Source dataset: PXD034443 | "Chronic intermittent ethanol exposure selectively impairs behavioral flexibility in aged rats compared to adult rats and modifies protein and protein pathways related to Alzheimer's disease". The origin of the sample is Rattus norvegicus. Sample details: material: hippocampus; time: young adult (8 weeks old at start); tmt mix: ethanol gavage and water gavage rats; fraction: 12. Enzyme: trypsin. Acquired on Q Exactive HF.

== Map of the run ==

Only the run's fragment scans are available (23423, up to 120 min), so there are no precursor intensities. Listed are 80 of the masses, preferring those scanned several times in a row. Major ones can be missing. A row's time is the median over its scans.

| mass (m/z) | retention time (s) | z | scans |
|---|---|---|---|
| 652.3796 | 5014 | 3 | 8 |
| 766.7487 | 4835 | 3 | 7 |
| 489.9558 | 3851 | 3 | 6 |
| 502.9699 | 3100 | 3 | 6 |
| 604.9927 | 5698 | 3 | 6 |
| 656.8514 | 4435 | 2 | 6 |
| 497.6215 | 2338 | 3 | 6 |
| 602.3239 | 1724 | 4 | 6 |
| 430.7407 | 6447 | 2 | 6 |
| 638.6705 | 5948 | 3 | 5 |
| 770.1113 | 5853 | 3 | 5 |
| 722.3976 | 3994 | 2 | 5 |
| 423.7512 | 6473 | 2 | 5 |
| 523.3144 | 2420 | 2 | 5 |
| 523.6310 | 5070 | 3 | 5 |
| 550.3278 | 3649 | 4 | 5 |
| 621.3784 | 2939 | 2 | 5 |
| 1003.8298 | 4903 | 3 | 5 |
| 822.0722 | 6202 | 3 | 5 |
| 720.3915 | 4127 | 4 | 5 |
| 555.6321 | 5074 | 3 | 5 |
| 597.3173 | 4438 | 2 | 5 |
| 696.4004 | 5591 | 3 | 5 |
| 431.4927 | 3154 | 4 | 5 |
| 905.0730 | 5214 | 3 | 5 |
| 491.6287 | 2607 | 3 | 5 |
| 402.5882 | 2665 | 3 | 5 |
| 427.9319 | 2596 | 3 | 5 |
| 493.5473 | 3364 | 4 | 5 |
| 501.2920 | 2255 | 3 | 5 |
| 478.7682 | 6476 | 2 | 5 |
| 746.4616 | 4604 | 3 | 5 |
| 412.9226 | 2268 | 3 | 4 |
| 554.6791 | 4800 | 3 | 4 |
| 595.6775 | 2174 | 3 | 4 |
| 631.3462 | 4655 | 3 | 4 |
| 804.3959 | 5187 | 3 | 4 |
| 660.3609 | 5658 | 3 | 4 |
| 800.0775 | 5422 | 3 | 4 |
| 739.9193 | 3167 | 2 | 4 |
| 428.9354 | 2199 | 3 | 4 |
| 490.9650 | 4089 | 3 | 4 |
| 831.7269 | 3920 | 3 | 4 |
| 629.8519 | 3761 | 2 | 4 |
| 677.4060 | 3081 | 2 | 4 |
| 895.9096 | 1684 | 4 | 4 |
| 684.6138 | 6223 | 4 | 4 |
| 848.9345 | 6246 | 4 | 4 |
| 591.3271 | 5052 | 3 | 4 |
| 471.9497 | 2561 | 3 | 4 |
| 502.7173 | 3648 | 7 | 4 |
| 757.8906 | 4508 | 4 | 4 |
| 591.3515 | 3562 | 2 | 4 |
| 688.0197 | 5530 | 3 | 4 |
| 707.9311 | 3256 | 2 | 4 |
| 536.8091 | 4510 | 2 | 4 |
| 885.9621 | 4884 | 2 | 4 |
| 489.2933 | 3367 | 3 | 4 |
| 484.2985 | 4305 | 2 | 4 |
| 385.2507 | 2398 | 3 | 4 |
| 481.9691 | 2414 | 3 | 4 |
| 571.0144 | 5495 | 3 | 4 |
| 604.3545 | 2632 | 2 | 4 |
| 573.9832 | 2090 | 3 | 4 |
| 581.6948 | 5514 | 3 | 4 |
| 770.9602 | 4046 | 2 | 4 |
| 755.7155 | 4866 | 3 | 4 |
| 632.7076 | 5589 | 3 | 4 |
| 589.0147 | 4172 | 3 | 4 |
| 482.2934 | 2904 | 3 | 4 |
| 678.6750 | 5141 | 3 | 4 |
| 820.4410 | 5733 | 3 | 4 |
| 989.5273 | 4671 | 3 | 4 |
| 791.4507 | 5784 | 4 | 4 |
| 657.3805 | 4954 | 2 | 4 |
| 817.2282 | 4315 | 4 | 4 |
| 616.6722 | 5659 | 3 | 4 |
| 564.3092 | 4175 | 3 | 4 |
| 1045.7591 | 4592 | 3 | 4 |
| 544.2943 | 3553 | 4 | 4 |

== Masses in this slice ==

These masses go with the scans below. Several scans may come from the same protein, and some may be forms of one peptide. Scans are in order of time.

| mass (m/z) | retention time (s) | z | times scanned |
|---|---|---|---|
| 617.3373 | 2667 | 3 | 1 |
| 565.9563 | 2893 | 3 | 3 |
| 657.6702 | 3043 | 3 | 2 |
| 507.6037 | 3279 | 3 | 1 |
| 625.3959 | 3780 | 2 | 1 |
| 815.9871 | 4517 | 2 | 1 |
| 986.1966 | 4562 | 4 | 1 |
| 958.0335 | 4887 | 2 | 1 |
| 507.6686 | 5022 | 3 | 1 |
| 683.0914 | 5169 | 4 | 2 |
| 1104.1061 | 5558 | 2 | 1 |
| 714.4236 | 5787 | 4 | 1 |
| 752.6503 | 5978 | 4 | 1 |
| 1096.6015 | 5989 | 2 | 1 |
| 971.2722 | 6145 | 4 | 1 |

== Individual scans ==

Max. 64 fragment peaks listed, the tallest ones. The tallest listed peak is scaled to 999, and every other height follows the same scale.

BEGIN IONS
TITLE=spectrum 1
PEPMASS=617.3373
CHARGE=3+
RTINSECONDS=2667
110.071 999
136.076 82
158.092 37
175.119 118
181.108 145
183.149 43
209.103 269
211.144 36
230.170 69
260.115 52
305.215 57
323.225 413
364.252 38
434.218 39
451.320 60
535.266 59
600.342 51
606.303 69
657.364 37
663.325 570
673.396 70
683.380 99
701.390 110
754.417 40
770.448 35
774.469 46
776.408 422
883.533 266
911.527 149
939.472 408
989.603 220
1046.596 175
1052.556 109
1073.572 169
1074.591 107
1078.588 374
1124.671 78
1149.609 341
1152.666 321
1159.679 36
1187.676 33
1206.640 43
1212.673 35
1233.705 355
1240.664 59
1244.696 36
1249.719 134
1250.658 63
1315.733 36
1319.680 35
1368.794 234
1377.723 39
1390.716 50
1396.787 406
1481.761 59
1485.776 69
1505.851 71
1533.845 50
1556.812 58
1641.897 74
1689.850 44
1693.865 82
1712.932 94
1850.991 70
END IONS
Annotated peaks: 110.071 = H immonium, 663.325 = y7, 776.408 = y8, 939.472 = y9, 1149.609 = y11, 883.533 = a6, 1046.596 = a7, 911.527 = b6, 175.119 = y1, 701.390 = b4, 1052.556 = y10, 1074.591 = b7, 683.380 = b4-H2O, 136.076 = Y immonium, 673.396 = a4, 606.303 = y6, 1250.658 = y12, 535.266 = y5, 305.215 = cleaved tag, 600.342 = b3, 1390.716 = y14-H2O, 183.149 = internal-PL-CO, 434.218 = y4, 158.092 = y1-NH3, 1244.696 = b9, 1159.679 = a8, 1315.733 = b10, 211.144 = internal-PL, 1319.680 = y13-H2O, 1187.676 = b8
Peptide matches:
  (+304.21)-HASTPLYLGATAGMR	0.99
From: Ectonucleoside triphosphate diphosphohydrolase 2 (Entpd2, O35795)

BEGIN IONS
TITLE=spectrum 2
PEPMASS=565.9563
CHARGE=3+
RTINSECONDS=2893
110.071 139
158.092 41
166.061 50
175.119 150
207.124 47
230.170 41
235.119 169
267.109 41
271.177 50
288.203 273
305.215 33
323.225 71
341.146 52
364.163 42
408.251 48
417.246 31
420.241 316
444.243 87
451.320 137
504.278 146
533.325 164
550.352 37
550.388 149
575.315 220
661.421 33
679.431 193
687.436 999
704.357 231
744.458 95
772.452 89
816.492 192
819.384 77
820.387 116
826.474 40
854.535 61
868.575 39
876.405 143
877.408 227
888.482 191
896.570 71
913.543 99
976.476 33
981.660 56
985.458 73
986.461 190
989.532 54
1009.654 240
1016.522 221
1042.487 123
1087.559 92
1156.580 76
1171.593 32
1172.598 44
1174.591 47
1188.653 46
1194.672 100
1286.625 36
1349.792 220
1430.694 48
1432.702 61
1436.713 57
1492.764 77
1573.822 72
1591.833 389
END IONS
Annotated peaks: no assignments
Peptide matches: not identified

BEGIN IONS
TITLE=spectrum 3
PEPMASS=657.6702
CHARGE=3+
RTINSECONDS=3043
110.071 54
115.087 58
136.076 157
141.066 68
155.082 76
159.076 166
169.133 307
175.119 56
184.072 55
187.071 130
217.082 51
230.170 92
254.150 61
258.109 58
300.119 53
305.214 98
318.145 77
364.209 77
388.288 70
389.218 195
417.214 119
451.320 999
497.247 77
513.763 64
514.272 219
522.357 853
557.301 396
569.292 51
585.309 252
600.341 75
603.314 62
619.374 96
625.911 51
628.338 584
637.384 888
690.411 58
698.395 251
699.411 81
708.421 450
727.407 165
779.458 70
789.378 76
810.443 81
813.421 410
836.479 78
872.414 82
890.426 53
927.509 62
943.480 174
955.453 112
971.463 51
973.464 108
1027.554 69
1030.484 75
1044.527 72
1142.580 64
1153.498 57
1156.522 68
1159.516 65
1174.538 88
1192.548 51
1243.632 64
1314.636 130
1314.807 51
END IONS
Annotated peaks: 451.320 = y1, 637.384 = y3, 522.357 = y2, 708.421 = y4, 585.309 = b6-H2O, 389.218 = a4, 159.076 = internal-TG, 136.076 = Y immonium, 187.071 = internal-AD, 417.214 = b4, 973.464 = b10-H2O, 305.214 = cleaved tag, 619.374 = y3-H2O, 1174.538 = b13-H2O, 872.414 = b9-H2O, 836.479 = y6, 318.145 = b3, 789.378 = b8, 155.082 = internal-GP, 1030.484 = b11-H2O, 779.458 = y5, 141.066 = internal-TG-H2O, 603.314 = b6, 254.150 = internal-GPV, 258.109 = internal-AAD, 690.411 = y4-H2O, 890.426 = b9, 569.292 = internal-PVSVAD, 1192.548 = b13, 217.082 = internal-DT
Peptide matches:
  YGPVSVADTTGSGAADAK(+304.21)	0.99
From: Elongation factor 1-beta (Eef1b2, A6IPG1)

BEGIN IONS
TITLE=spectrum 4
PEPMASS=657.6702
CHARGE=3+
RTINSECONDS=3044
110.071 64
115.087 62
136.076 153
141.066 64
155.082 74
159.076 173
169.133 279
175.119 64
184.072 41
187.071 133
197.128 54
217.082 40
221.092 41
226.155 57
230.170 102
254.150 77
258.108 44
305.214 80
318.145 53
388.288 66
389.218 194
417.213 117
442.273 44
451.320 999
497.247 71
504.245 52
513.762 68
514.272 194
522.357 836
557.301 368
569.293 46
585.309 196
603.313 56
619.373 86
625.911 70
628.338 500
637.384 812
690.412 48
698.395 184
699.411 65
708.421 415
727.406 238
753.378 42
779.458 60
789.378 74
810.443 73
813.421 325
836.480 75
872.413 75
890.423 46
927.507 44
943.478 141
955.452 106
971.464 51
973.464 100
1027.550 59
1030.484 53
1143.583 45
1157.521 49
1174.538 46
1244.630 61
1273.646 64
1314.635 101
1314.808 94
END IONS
Same precursor as scan 3 and at about the same time. Shared peaks include scan 3's b8, b9, y1, y2, y3, y4, y5 and y6.
Annotated peaks: 451.320 = y1, 522.357 = y2, 637.384 = y3, 708.421 = y4, 169.133 = internal-PV-CO, 585.309 = b6-H2O, 389.218 = a4, 159.076 = internal-TG, 136.076 = Y immonium, 187.071 = internal-AD, 417.213 = b4, 973.464 = b10-H2O, 619.373 = y3-H2O, 305.214 = cleaved tag, 254.150 = internal-GPV, 836.480 = y6, 872.413 = b9-H2O, 789.378 = b8, 155.082 = internal-GP, 141.066 = internal-TG-H2O, 779.458 = y5, 603.313 = b6, 197.128 = internal-PV, 1030.484 = b11-H2O, 318.145 = b3, 504.245 = b5, 690.412 = y4-H2O, 569.293 = internal-PVSVAD, 890.423 = b9, 1174.538 = b13-H2O, 258.108 = internal-AAD, 221.092 = b2, 217.082 = internal-DT
Peptide matches:
  YGPVSVADTTGSGAADAK(+304.21)	0.99
From: Elongation factor 1-beta (Eef1b2, A6IPG1)

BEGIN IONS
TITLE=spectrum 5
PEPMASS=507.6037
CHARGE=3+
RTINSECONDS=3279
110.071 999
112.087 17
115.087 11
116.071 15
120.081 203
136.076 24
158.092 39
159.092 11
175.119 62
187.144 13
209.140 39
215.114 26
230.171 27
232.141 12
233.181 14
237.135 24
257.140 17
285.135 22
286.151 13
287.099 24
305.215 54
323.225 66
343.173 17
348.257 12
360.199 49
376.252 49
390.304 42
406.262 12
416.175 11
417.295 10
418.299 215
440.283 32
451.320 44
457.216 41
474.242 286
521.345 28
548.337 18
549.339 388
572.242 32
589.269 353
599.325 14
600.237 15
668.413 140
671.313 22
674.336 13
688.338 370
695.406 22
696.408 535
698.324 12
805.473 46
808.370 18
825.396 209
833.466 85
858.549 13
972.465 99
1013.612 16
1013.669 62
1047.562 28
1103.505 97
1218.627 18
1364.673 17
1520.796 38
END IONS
Annotated peaks: 110.071 = H immonium, 696.408 = b3, 549.339 = b2, 688.338 = y7, 589.269 = y6, 474.242 = y5, 418.299 = b1, 825.396 = y8, 120.081 = F immonium, 668.413 = a3, 972.465 = y9, 1103.505 = y10, 833.466 = b4, 175.119 = y1, 305.215 = cleaved tag, 360.199 = y4, 805.473 = a4, 390.304 = a1, 457.216 = y5-NH3, 209.140 = internal-HV-CO, 158.092 = y1-NH3, 1520.796 = prec, 572.242 = y6-NH3, 1047.562 = b6, 521.345 = a2, 215.114 = y2-NH3, 287.099 = internal-DNG, 237.135 = internal-HV, 671.313 = y7-NH3, 285.135 = internal-FH, 808.370 = y8-NH3, 1218.627 = b8, 112.087 = R-NH3 immonium, 257.140 = internal-FH-CO, 343.173 = y4-NH3, 286.151 = y3-NH3, 232.141 = y2, 416.175 = internal-MFH
Peptide matches:
  (+304.21)-LMFHVDNGAGR	0.99
From: Laminin subunit alpha 2 (Lama2, A0A8I5ZPP7)

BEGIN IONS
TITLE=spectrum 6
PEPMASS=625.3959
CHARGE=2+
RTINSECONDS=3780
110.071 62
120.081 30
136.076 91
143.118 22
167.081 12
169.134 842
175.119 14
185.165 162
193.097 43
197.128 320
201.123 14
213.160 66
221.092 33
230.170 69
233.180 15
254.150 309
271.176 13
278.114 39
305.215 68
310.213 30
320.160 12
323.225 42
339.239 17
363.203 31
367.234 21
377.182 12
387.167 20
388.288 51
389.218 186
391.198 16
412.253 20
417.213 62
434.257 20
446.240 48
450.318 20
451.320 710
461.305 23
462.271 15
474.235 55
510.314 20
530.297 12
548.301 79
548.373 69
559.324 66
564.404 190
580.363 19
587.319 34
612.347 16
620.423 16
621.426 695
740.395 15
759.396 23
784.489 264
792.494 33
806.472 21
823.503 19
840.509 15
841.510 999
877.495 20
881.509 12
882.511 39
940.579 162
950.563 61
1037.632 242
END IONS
Annotated peaks: 841.510 = y5, 169.134 = internal-VP-CO, 451.320 = y1, 621.426 = y3, 197.128 = internal-VP, 254.150 = internal-PVG, 784.489 = y4, 1037.632 = y7, 564.404 = y2, 185.165 = a2, 940.579 = y6, 136.076 = Y immonium, 305.215 = cleaved tag, 213.160 = b2, 417.213 = internal-PVGY, 474.235 = internal-PVGYG, 193.097 = internal-GY-CO, 278.114 = internal-GYG, 587.319 = internal-PVGYGI, 221.092 = internal-GY, 310.213 = b3, 391.198 = internal-GYGI, 377.182 = internal-VGYG, 320.160 = internal-VGY
Peptide matches:
  LVPVGYGIK(+304.21)	0.99
From: Elongation factor 1-beta (Eef1b2, A6IPG1)

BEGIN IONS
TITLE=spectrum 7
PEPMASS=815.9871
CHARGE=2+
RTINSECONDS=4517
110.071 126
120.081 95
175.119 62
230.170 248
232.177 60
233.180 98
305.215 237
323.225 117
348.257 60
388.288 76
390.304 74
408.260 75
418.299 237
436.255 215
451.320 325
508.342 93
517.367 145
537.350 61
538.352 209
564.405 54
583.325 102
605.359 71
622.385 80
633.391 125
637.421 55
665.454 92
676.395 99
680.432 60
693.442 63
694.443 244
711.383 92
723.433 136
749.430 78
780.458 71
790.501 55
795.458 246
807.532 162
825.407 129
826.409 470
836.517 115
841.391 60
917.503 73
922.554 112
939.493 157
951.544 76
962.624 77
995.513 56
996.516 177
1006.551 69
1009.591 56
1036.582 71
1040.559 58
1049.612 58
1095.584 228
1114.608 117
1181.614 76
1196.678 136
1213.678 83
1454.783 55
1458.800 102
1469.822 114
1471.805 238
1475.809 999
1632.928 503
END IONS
Annotated peaks: 451.320 = y1, 795.458 = b4, 418.299 = b1, 305.215 = cleaved tag, 517.367 = b2, 723.433 = y4, 1114.608 = y7, 836.517 = y5, 508.342 = y2, 1213.678 = y8, 622.385 = y3, 951.544 = y6, 390.304 = a1, 605.359 = y3-NH3, 680.432 = b3, 1009.591 = b6
Peptide matches:
  (+304.21)-LVYDITNGK(+304.21)	0.99
From: small monomeric GTPase (Rab10, M0R717)

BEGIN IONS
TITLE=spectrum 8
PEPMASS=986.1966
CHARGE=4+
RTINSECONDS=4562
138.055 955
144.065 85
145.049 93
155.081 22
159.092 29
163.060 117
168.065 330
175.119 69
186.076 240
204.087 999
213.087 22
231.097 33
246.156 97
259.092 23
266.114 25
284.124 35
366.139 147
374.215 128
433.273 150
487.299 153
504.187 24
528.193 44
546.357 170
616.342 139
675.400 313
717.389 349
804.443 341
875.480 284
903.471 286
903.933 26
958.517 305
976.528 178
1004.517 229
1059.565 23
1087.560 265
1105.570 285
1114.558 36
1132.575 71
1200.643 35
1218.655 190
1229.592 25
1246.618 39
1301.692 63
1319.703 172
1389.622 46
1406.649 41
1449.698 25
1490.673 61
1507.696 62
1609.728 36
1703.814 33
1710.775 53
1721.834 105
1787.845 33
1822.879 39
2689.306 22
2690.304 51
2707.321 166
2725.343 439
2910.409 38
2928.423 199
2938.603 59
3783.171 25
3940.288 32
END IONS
Annotated peaks: 204.087 = ox HexNAc, 138.055 = ox HexNAc fragment, 2725.343 = Y0, 717.389 = y6, 804.443 = b4, 168.065 = ox HexNAc-2H2O, 675.400 = b3, 958.517 = b6-H2O, 903.471 = y7, 1105.570 = b7, 875.480 = b5, 1087.560 = b7-H2O, 186.076 = ox HexNAc-H2O, 1004.517 = y8, 2928.423 = Y1, 1218.655 = b8, 976.528 = b6, 1319.703 = b9, 546.357 = b2, 487.299 = y4, 433.273 = b1, 366.139 = ox HexHexNAc, 616.342 = y5, 374.215 = y3, 1721.834 = b12, 246.156 = y2, 144.065 = ox HexNAc fragment, 1132.575 = y9, 175.119 = y1, 1301.692 = b9-H2O, 1507.696 = y12, 1490.673 = y12-NH3, 1389.622 = y11-NH3, 528.193 = ox Hex2HexNAc, 1406.649 = y11, 1822.879 = b13, 1246.618 = y10, 1114.558 = y9-H2O, 1200.643 = b8-H2O, 231.097 = internal-TE, 1703.814 = b12-H2O, 159.092 = W immonium, 1229.592 = y10-NH3, 504.187 = internal-TC(+57.02)NQ, 259.092 = internal-EE, 213.087 = internal-TE-H2O
Peptide matches:
  (+304.21)-QLEEATEITC(+57.02)N(+1216.42)QTWTELQAR	0.90
From: Ectonucleoside triphosphate diphosphohydrolase 2 (Entpd2, O35795)

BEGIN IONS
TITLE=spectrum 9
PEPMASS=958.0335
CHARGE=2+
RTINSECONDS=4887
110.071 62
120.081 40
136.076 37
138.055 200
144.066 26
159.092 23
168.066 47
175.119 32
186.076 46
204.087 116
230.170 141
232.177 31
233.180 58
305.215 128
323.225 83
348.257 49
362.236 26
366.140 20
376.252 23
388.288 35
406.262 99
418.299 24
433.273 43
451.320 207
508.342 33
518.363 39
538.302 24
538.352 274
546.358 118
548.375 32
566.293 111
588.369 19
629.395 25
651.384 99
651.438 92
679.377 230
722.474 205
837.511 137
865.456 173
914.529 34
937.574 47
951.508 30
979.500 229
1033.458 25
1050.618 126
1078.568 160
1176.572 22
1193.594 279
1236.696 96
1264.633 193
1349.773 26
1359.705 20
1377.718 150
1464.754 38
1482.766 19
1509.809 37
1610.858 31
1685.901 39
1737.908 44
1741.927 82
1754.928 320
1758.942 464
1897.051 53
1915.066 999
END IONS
Annotated peaks: 1915.066 = prec, 1193.594 = b7, 538.352 = y2, 679.377 = b3, 979.500 = b5, 451.320 = y1, 722.474 = y4, 1264.633 = b8, 865.456 = b4, 1078.568 = b6, 1377.718 = b9, 305.215 = cleaved tag, 1050.618 = y7, 566.293 = b2, 406.262 = b1, 651.384 = a3, 1236.696 = y8, 651.438 = y3, 1464.754 = b10, 1509.809 = y10, 951.508 = a5, 1349.773 = y9, 538.302 = a2, 159.092 = W immonium, 1176.572 = b7-NH3, 1359.705 = b9-H2O
Peptide matches:
  (+304.21)-TC(+57.02)LWNVDAISK(+304.21)	0.99
From: Hsp90 co-chaperone Cdc37-like 1 (Cdc37l1, Q5XIC3)

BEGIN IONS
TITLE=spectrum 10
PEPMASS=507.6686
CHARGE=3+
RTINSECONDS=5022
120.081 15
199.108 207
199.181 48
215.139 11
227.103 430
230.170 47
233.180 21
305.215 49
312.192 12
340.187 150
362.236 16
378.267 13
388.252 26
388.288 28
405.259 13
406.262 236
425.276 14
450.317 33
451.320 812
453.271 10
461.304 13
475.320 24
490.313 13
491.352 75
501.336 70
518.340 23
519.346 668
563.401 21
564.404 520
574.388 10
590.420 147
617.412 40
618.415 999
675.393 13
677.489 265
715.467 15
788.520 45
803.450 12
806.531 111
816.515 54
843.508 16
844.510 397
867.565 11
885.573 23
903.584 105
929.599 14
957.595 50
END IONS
Annotated peaks: 618.415 = b3, 451.320 = y1, 519.346 = b2, 564.404 = y2, 227.103 = internal-PE, 844.510 = b5, 677.489 = y3, 406.262 = b1, 199.108 = internal-PE-CO, 340.187 = internal-PEL, 590.420 = a3, 806.531 = y4, 903.584 = y5, 491.352 = a2, 501.336 = b2-H2O, 816.515 = a5, 957.595 = b6, 305.215 = cleaved tag, 788.520 = y4-H2O, 885.573 = y5-H2O, 715.467 = b4, 929.599 = a6, 378.267 = a1, 453.271 = internal-PELI
Peptide matches:
  (+304.21)-TLVPELIK(+304.21)	0.99
From: Methylmalonyl-CoA mutase, mitochondrial (Mmut, D3ZKG1)

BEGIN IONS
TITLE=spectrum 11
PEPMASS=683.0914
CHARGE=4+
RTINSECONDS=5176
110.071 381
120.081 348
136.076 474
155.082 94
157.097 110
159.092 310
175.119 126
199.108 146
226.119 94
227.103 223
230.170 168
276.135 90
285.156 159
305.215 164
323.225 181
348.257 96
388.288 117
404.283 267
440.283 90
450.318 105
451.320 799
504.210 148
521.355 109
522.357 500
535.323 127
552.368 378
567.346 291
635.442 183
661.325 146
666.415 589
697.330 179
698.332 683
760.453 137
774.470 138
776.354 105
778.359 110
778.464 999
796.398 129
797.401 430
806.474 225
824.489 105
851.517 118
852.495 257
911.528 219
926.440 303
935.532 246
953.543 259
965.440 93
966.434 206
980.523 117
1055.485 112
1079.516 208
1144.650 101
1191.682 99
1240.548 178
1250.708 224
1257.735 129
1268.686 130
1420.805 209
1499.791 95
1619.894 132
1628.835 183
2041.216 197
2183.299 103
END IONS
Annotated peaks: 451.320 = y1, 698.332 = b3, 522.357 = y2, 136.076 = Y immonium, 797.401 = b4, 120.081 = F immonium, 926.440 = b5, 635.442 = y3, 305.215 = cleaved tag, 851.517 = y5, 1055.485 = b6, 440.283 = a1
Peptide matches:
  (+304.21)-YDDVEEAN(+0.98)YFQQASELAK(+304.21)	0.45
  (+304.21)-YDDVEEANYFQ(+0.98)QASELAK(+304.21)	0.20
  (+304.21)-YDDVEEANYFQQ(+0.98)ASELAK(+304.21)	0.20
From: NADH-ubiquinone oxidoreductase 75 kDa subunit, mitochondrial (Ndufs1, Q66HF1)

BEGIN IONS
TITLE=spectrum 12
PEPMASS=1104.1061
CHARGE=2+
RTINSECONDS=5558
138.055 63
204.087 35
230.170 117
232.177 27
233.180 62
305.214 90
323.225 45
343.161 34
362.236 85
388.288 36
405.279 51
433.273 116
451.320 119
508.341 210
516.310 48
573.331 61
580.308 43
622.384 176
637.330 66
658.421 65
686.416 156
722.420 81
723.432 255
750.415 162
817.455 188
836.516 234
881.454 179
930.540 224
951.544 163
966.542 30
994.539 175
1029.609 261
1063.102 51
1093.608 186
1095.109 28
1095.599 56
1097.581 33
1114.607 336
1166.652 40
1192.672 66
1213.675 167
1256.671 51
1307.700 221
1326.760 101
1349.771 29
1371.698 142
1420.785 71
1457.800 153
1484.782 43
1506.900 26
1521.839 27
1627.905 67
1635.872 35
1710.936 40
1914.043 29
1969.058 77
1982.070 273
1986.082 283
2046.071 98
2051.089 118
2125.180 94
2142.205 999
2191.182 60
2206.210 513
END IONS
Against scan 7, the neutral mass is about 576.24 Da heavier. Shared peaks include scan 7's y1, y2, y3, y4, y5, y6, y7 and y8. Shifted by that mass: that scan's b1 to 994.539 (b7 here), b2 to 1093.608 (b8 here), b3 to 1256.671 (b9 here), b4 to 1371.698 (b10 here).
Annotated peaks: 1114.607 = y7, 1029.609 = b8-CH4SO, 723.432 = y4, 836.516 = y5, 930.540 = b7-CH4SO, 1307.700 = b10-CH4SO, 508.341 = y2, 817.455 = b6-CH4SO, 1093.608 = b8, 881.454 = b6, 622.384 = y3, 994.539 = b7, 1213.675 = y8, 951.544 = y6, 750.415 = b5, 686.416 = b5-CH4SO, 1457.800 = y10, 1371.698 = b10, 451.320 = y1, 433.273 = b2, 1326.760 = y9, 305.214 = cleaved tag, 362.236 = b1, 722.420 = a5, 1420.785 = b11-CH4SO, 1627.905 = y12, 1192.672 = b9-CH4SO, 637.330 = b4, 573.331 = b4-CH4SO, 1095.599 = prec-NH3++, 1256.671 = b9, 405.279 = a2, 516.310 = b3-CH4SO, 1484.782 = b11, 580.308 = b3, 1710.936 = y13-CH4SO, 1635.872 = b13-CH4SO, 1097.581 = y7-NH3, 966.542 = a7, 1095.109 = prec-H2O++, 1521.839 = b12-CH4SO
Peptide matches:
  (+304.21)-GAM(+15.99)GIMLVYDITNGK(+304.21)	0.99
From: small monomeric GTPase (Rab10, M0R717)

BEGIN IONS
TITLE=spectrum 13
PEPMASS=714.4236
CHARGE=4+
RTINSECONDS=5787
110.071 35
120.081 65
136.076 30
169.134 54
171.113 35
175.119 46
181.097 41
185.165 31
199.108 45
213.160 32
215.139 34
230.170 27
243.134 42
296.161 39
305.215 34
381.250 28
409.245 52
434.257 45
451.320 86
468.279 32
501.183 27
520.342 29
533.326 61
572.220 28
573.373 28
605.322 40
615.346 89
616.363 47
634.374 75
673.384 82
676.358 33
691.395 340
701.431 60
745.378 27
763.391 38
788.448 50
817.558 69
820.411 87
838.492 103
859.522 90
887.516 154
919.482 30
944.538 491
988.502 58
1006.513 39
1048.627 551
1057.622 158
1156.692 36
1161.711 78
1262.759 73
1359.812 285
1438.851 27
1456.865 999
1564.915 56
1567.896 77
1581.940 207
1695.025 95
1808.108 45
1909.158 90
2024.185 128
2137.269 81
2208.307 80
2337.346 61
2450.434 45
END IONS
Annotated peaks: 1456.865 = y13, 1048.627 = y9, 944.538 = b7, 691.395 = b4, 1359.812 = y12, 1057.622 = b8, 887.516 = b6, 838.492 = y7, 859.522 = a6, 673.384 = b4-H2O, 1161.711 = y10, 1567.896 = y14-H2O, 634.374 = b3, 1262.759 = y11, 533.326 = b2, 701.431 = y6, 409.245 = internal-PPTL, 788.448 = b5, 616.363 = b3-H2O, 175.119 = y1, 199.108 = internal-PT, 434.257 = b1, 243.134 = internal-LE, 181.097 = internal-PT-H2O, 296.161 = internal-PPT, 1156.692 = b9, 110.071 = H immonium, 171.113 = internal-GL, 215.139 = internal-TL, 305.215 = cleaved tag, 213.160 = internal-LV, 185.165 = internal-LV-CO, 573.373 = y5, 1438.851 = y13-H2O
Peptide matches:
  (+304.21)-EVTGPVGLVLEPPTLPLHQALTLR	0.99
From: Phosphatidylinositol 3-kinase regulatory subunit beta (Pik3r2, Q63788)

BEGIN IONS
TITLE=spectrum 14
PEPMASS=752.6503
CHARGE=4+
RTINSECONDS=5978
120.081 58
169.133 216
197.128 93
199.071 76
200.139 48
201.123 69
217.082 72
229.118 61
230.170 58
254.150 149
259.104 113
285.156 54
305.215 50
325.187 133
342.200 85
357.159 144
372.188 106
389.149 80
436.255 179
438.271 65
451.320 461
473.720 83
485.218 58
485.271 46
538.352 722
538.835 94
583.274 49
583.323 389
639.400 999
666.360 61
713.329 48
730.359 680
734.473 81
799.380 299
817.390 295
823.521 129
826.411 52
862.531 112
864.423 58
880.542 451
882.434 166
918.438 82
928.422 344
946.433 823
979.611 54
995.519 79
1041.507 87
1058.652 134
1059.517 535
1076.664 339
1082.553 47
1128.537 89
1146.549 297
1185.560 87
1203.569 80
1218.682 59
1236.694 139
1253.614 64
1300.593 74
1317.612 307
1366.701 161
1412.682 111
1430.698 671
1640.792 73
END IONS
Annotated peaks: 639.400 = y3, 946.433 = b5, 538.352 = y2, 730.359 = b3, 1430.698 = b10, 1059.517 = b6, 451.320 = y1, 880.542 = y6, 583.323 = b2, 928.422 = b5-H2O, 1076.664 = y8, 1317.612 = b9, 799.380 = b4-H2O, 1146.549 = b7, 817.390 = b4, 169.133 = internal-PV-CO, 436.255 = b1, 882.434 = b5-CH4SO, 1366.701 = b10-CH4SO, 254.150 = internal-PVG, 357.159 = internal-C(+57.02)PV, 1236.694 = y9, 1058.652 = y8-H2O, 325.187 = internal-PVGA, 823.521 = y5, 259.104 = internal-SGN, 862.531 = y6-H2O, 1412.682 = b10-H2O, 372.188 = internal-LSGN, 538.835 = y8++, 197.128 = internal-PV, 1128.537 = b7-H2O, 1185.560 = b8-H2O, 1041.507 = b6-H2O, 342.200 = internal-IID, 918.438 = a5, 734.473 = y4-H2O, 1203.569 = b8, 389.149 = internal-DIC(+57.02), 995.519 = b6-CH4SO, 199.071 = internal-SE-H2O, 1300.593 = b9-NH3, 1640.792 = b12-H2O, 217.082 = internal-SE, 201.123 = internal-LS, 438.271 = internal-PVGAL, 1253.614 = b9-CH4SO, 229.118 = internal-ID, 666.360 = b3-CH4SO, 1218.682 = y9-H2O, 120.081 = F immonium, 285.156 = internal-GNI, 979.611 = y7, 305.215 = cleaved tag, 1082.553 = b7-CH4SO
Peptide matches:
  (+304.21)-MFM(+15.99)SELSGNIIDIC(+57.02)PVGALTSK(+304.21)	0.99
From: NADH-ubiquinone oxidoreductase 75 kDa subunit, mitochondrial (Ndufs1, Q66HF1)

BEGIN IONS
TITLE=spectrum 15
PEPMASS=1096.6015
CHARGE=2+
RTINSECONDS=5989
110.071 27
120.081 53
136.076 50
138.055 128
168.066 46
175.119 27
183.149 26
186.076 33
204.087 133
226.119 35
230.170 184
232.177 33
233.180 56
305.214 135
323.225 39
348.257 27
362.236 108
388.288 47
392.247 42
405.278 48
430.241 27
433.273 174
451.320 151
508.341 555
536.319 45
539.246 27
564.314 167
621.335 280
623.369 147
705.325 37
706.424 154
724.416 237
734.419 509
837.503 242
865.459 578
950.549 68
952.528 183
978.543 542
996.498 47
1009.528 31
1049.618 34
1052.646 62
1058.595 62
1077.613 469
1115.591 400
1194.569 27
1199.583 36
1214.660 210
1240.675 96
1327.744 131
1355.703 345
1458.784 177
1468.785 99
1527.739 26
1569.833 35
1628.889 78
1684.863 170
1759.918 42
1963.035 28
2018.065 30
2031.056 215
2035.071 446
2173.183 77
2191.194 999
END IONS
Relative to scan 12, this peptide measures about 15.01 Da lighter. The peaks in common include that scan's b1, b2, y1 and y2.
Annotated peaks: 865.459 = b6, 508.341 = y2, 978.543 = b7, 734.419 = b5, 1077.613 = b8, 1115.591 = y7, 1355.703 = b10, 621.335 = b4, 837.503 = y5, 724.416 = y4, 1214.660 = y8, 952.528 = y6, 1458.784 = y10, 433.273 = b2, 1684.863 = b13, 564.314 = b3, 706.424 = a5, 451.320 = y1, 623.369 = y3, 305.214 = cleaved tag, 1327.744 = y9, 362.236 = b1, 1468.785 = b11, 1240.675 = b9, 1628.889 = y12, 950.549 = a7, 136.076 = Y immonium, 405.278 = a2, 536.319 = a3, 1759.918 = y13, 1569.833 = b12, 1049.618 = a8
Peptide matches:
  (+304.21)-GAMGIMLVYDITN(+0.98)GK(+304.21)	0.99
From: small monomeric GTPase (Rab10, M0R717)

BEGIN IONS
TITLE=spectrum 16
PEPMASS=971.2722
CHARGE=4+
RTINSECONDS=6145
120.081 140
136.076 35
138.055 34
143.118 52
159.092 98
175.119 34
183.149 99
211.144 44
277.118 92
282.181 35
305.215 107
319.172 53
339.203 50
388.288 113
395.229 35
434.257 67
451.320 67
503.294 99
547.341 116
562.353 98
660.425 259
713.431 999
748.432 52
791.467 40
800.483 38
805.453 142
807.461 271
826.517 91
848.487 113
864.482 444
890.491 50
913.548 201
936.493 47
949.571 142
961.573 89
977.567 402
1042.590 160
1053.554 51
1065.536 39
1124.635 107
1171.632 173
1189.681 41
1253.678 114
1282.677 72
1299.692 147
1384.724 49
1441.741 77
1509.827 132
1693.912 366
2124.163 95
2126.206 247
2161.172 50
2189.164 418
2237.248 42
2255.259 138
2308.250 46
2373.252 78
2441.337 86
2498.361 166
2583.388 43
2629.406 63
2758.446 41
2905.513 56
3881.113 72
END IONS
Annotated peaks: 713.431 = y7, 864.482 = b5, 2189.164 = b13, 977.567 = b6, 1693.912 = y16, 807.461 = b4, 660.425 = b3, 2126.206 = y17, 913.548 = y9, 1171.632 = y11, 2498.361 = y20, 1042.590 = y10, 1299.692 = y12, 805.453 = internal-GWEK(+304.21), 949.571 = a6, 120.081 = F immonium, 2255.259 = y18, 1509.827 = y14, 547.341 = b2, 1253.678 = b8, 1124.635 = b7, 305.215 = cleaved tag, 503.294 = y5, 183.149 = internal-PI-CO, 562.353 = internal-EK(+304.21), 159.092 = W immonium, 277.118 = internal-FE, 826.517 = y8, 2441.337 = y19, 2373.252 = b15, 1441.741 = b10, 434.257 = b1, 2629.406 = y21, 2905.513 = y23, 319.172 = y3, 748.432 = internal-WEK(+304.21), 2161.172 = a13, 339.203 = internal-PIQ, 1384.724 = b9, 211.144 = internal-PI, 2583.388 = b17, 2237.248 = y18-H2O, 1189.681 = b8-CH4SO, 2758.446 = y22, 800.483 = b5-CH4SO, 282.181 = internal-PIA, 395.229 = internal-PSPI, 175.119 = y1
Peptide matches:
  (+304.21)-ELLM(+15.99)GIFEMGWEK(+304.21)PSPIQEESIPIALSGR	0.99
From: Probable ATP-dependent RNA helicase DDX6 (Ddx6, D3ZD73)

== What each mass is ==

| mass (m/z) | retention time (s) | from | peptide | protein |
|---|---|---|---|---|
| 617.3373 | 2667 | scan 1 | (+304.21)-HASTPLYLGATAGMR | Entpd2 |
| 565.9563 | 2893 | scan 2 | no label | - |
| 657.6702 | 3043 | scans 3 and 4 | YGPVSVADTTGSGAADAK(+304.21) | Eef1b2 |
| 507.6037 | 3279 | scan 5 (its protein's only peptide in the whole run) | (+304.21)-LMFHVDNGAGR | Lama2 (rests on one peptide) |
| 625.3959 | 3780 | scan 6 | LVPVGYGIK(+304.21) | Eef1b2 |
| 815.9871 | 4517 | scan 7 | (+304.21)-LVYDITNGK(+304.21) | Rab10 |
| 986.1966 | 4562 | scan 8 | (+304.21)-QLEEATEITC(+57.02)N(+1216.42)QTWTELQAR | Entpd2 |
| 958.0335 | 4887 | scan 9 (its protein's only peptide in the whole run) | (+304.21)-TC(+57.02)LWNVDAISK(+304.21) | Cdc37l1 (rests on one peptide) |
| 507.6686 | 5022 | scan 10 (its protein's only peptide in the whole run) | (+304.21)-TLVPELIK(+304.21) | Mmut (rests on one peptide) |
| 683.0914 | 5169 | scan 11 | (+304.21)-YDDVEEAN(+0.98)YFQQASELAK(+304.21) (uncertain) | Ndufs1 |
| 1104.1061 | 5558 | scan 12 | (+304.21)-GAM(+15.99)GIMLVYDITNGK(+304.21) | Rab10 |
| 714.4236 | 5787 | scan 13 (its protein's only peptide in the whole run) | (+304.21)-EVTGPVGLVLEPPTLPLHQALTLR | Pik3r2 (rests on one peptide) |
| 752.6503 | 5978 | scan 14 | (+304.21)-MFM(+15.99)SELSGNIIDIC(+57.02)PVGALTSK(+304.21) | Ndufs1 |
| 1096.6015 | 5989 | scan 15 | (+304.21)-GAMGIMLVYDITN(+0.98)GK(+304.21) | Rab10 |
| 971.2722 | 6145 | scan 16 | (+304.21)-ELLM(+15.99)GIFEMGWEK(+304.21)PSPIQEESIPIALSGR | Ddx6 |

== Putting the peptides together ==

- Scans 1 and 8: 2 peptides of Ectonucleoside triphosphate diphosphohydrolase 2 (Entpd2, O35795). These scans cover residues 112-126 and 368-387 of its 495 residues.
- Scans 3, 4 and 6: 2 peptides of Elongation factor 1-beta (Eef1b2, A6IPG1). These scans cover residues 79-96 and 177-185 of its 225 residues.
- Scans 7, 12 and 15: 2 peptides of small monomeric GTPase (Rab10, M0R717). These scans cover residues 81-95 of its 200 residues.
- Scans 11 and 14: 2 peptides of NADH-ubiquinone oxidoreductase 75 kDa subunit, mitochondrial (Ndufs1, Q66HF1). These scans cover residues 213-234 and 656-673 of its 727 residues.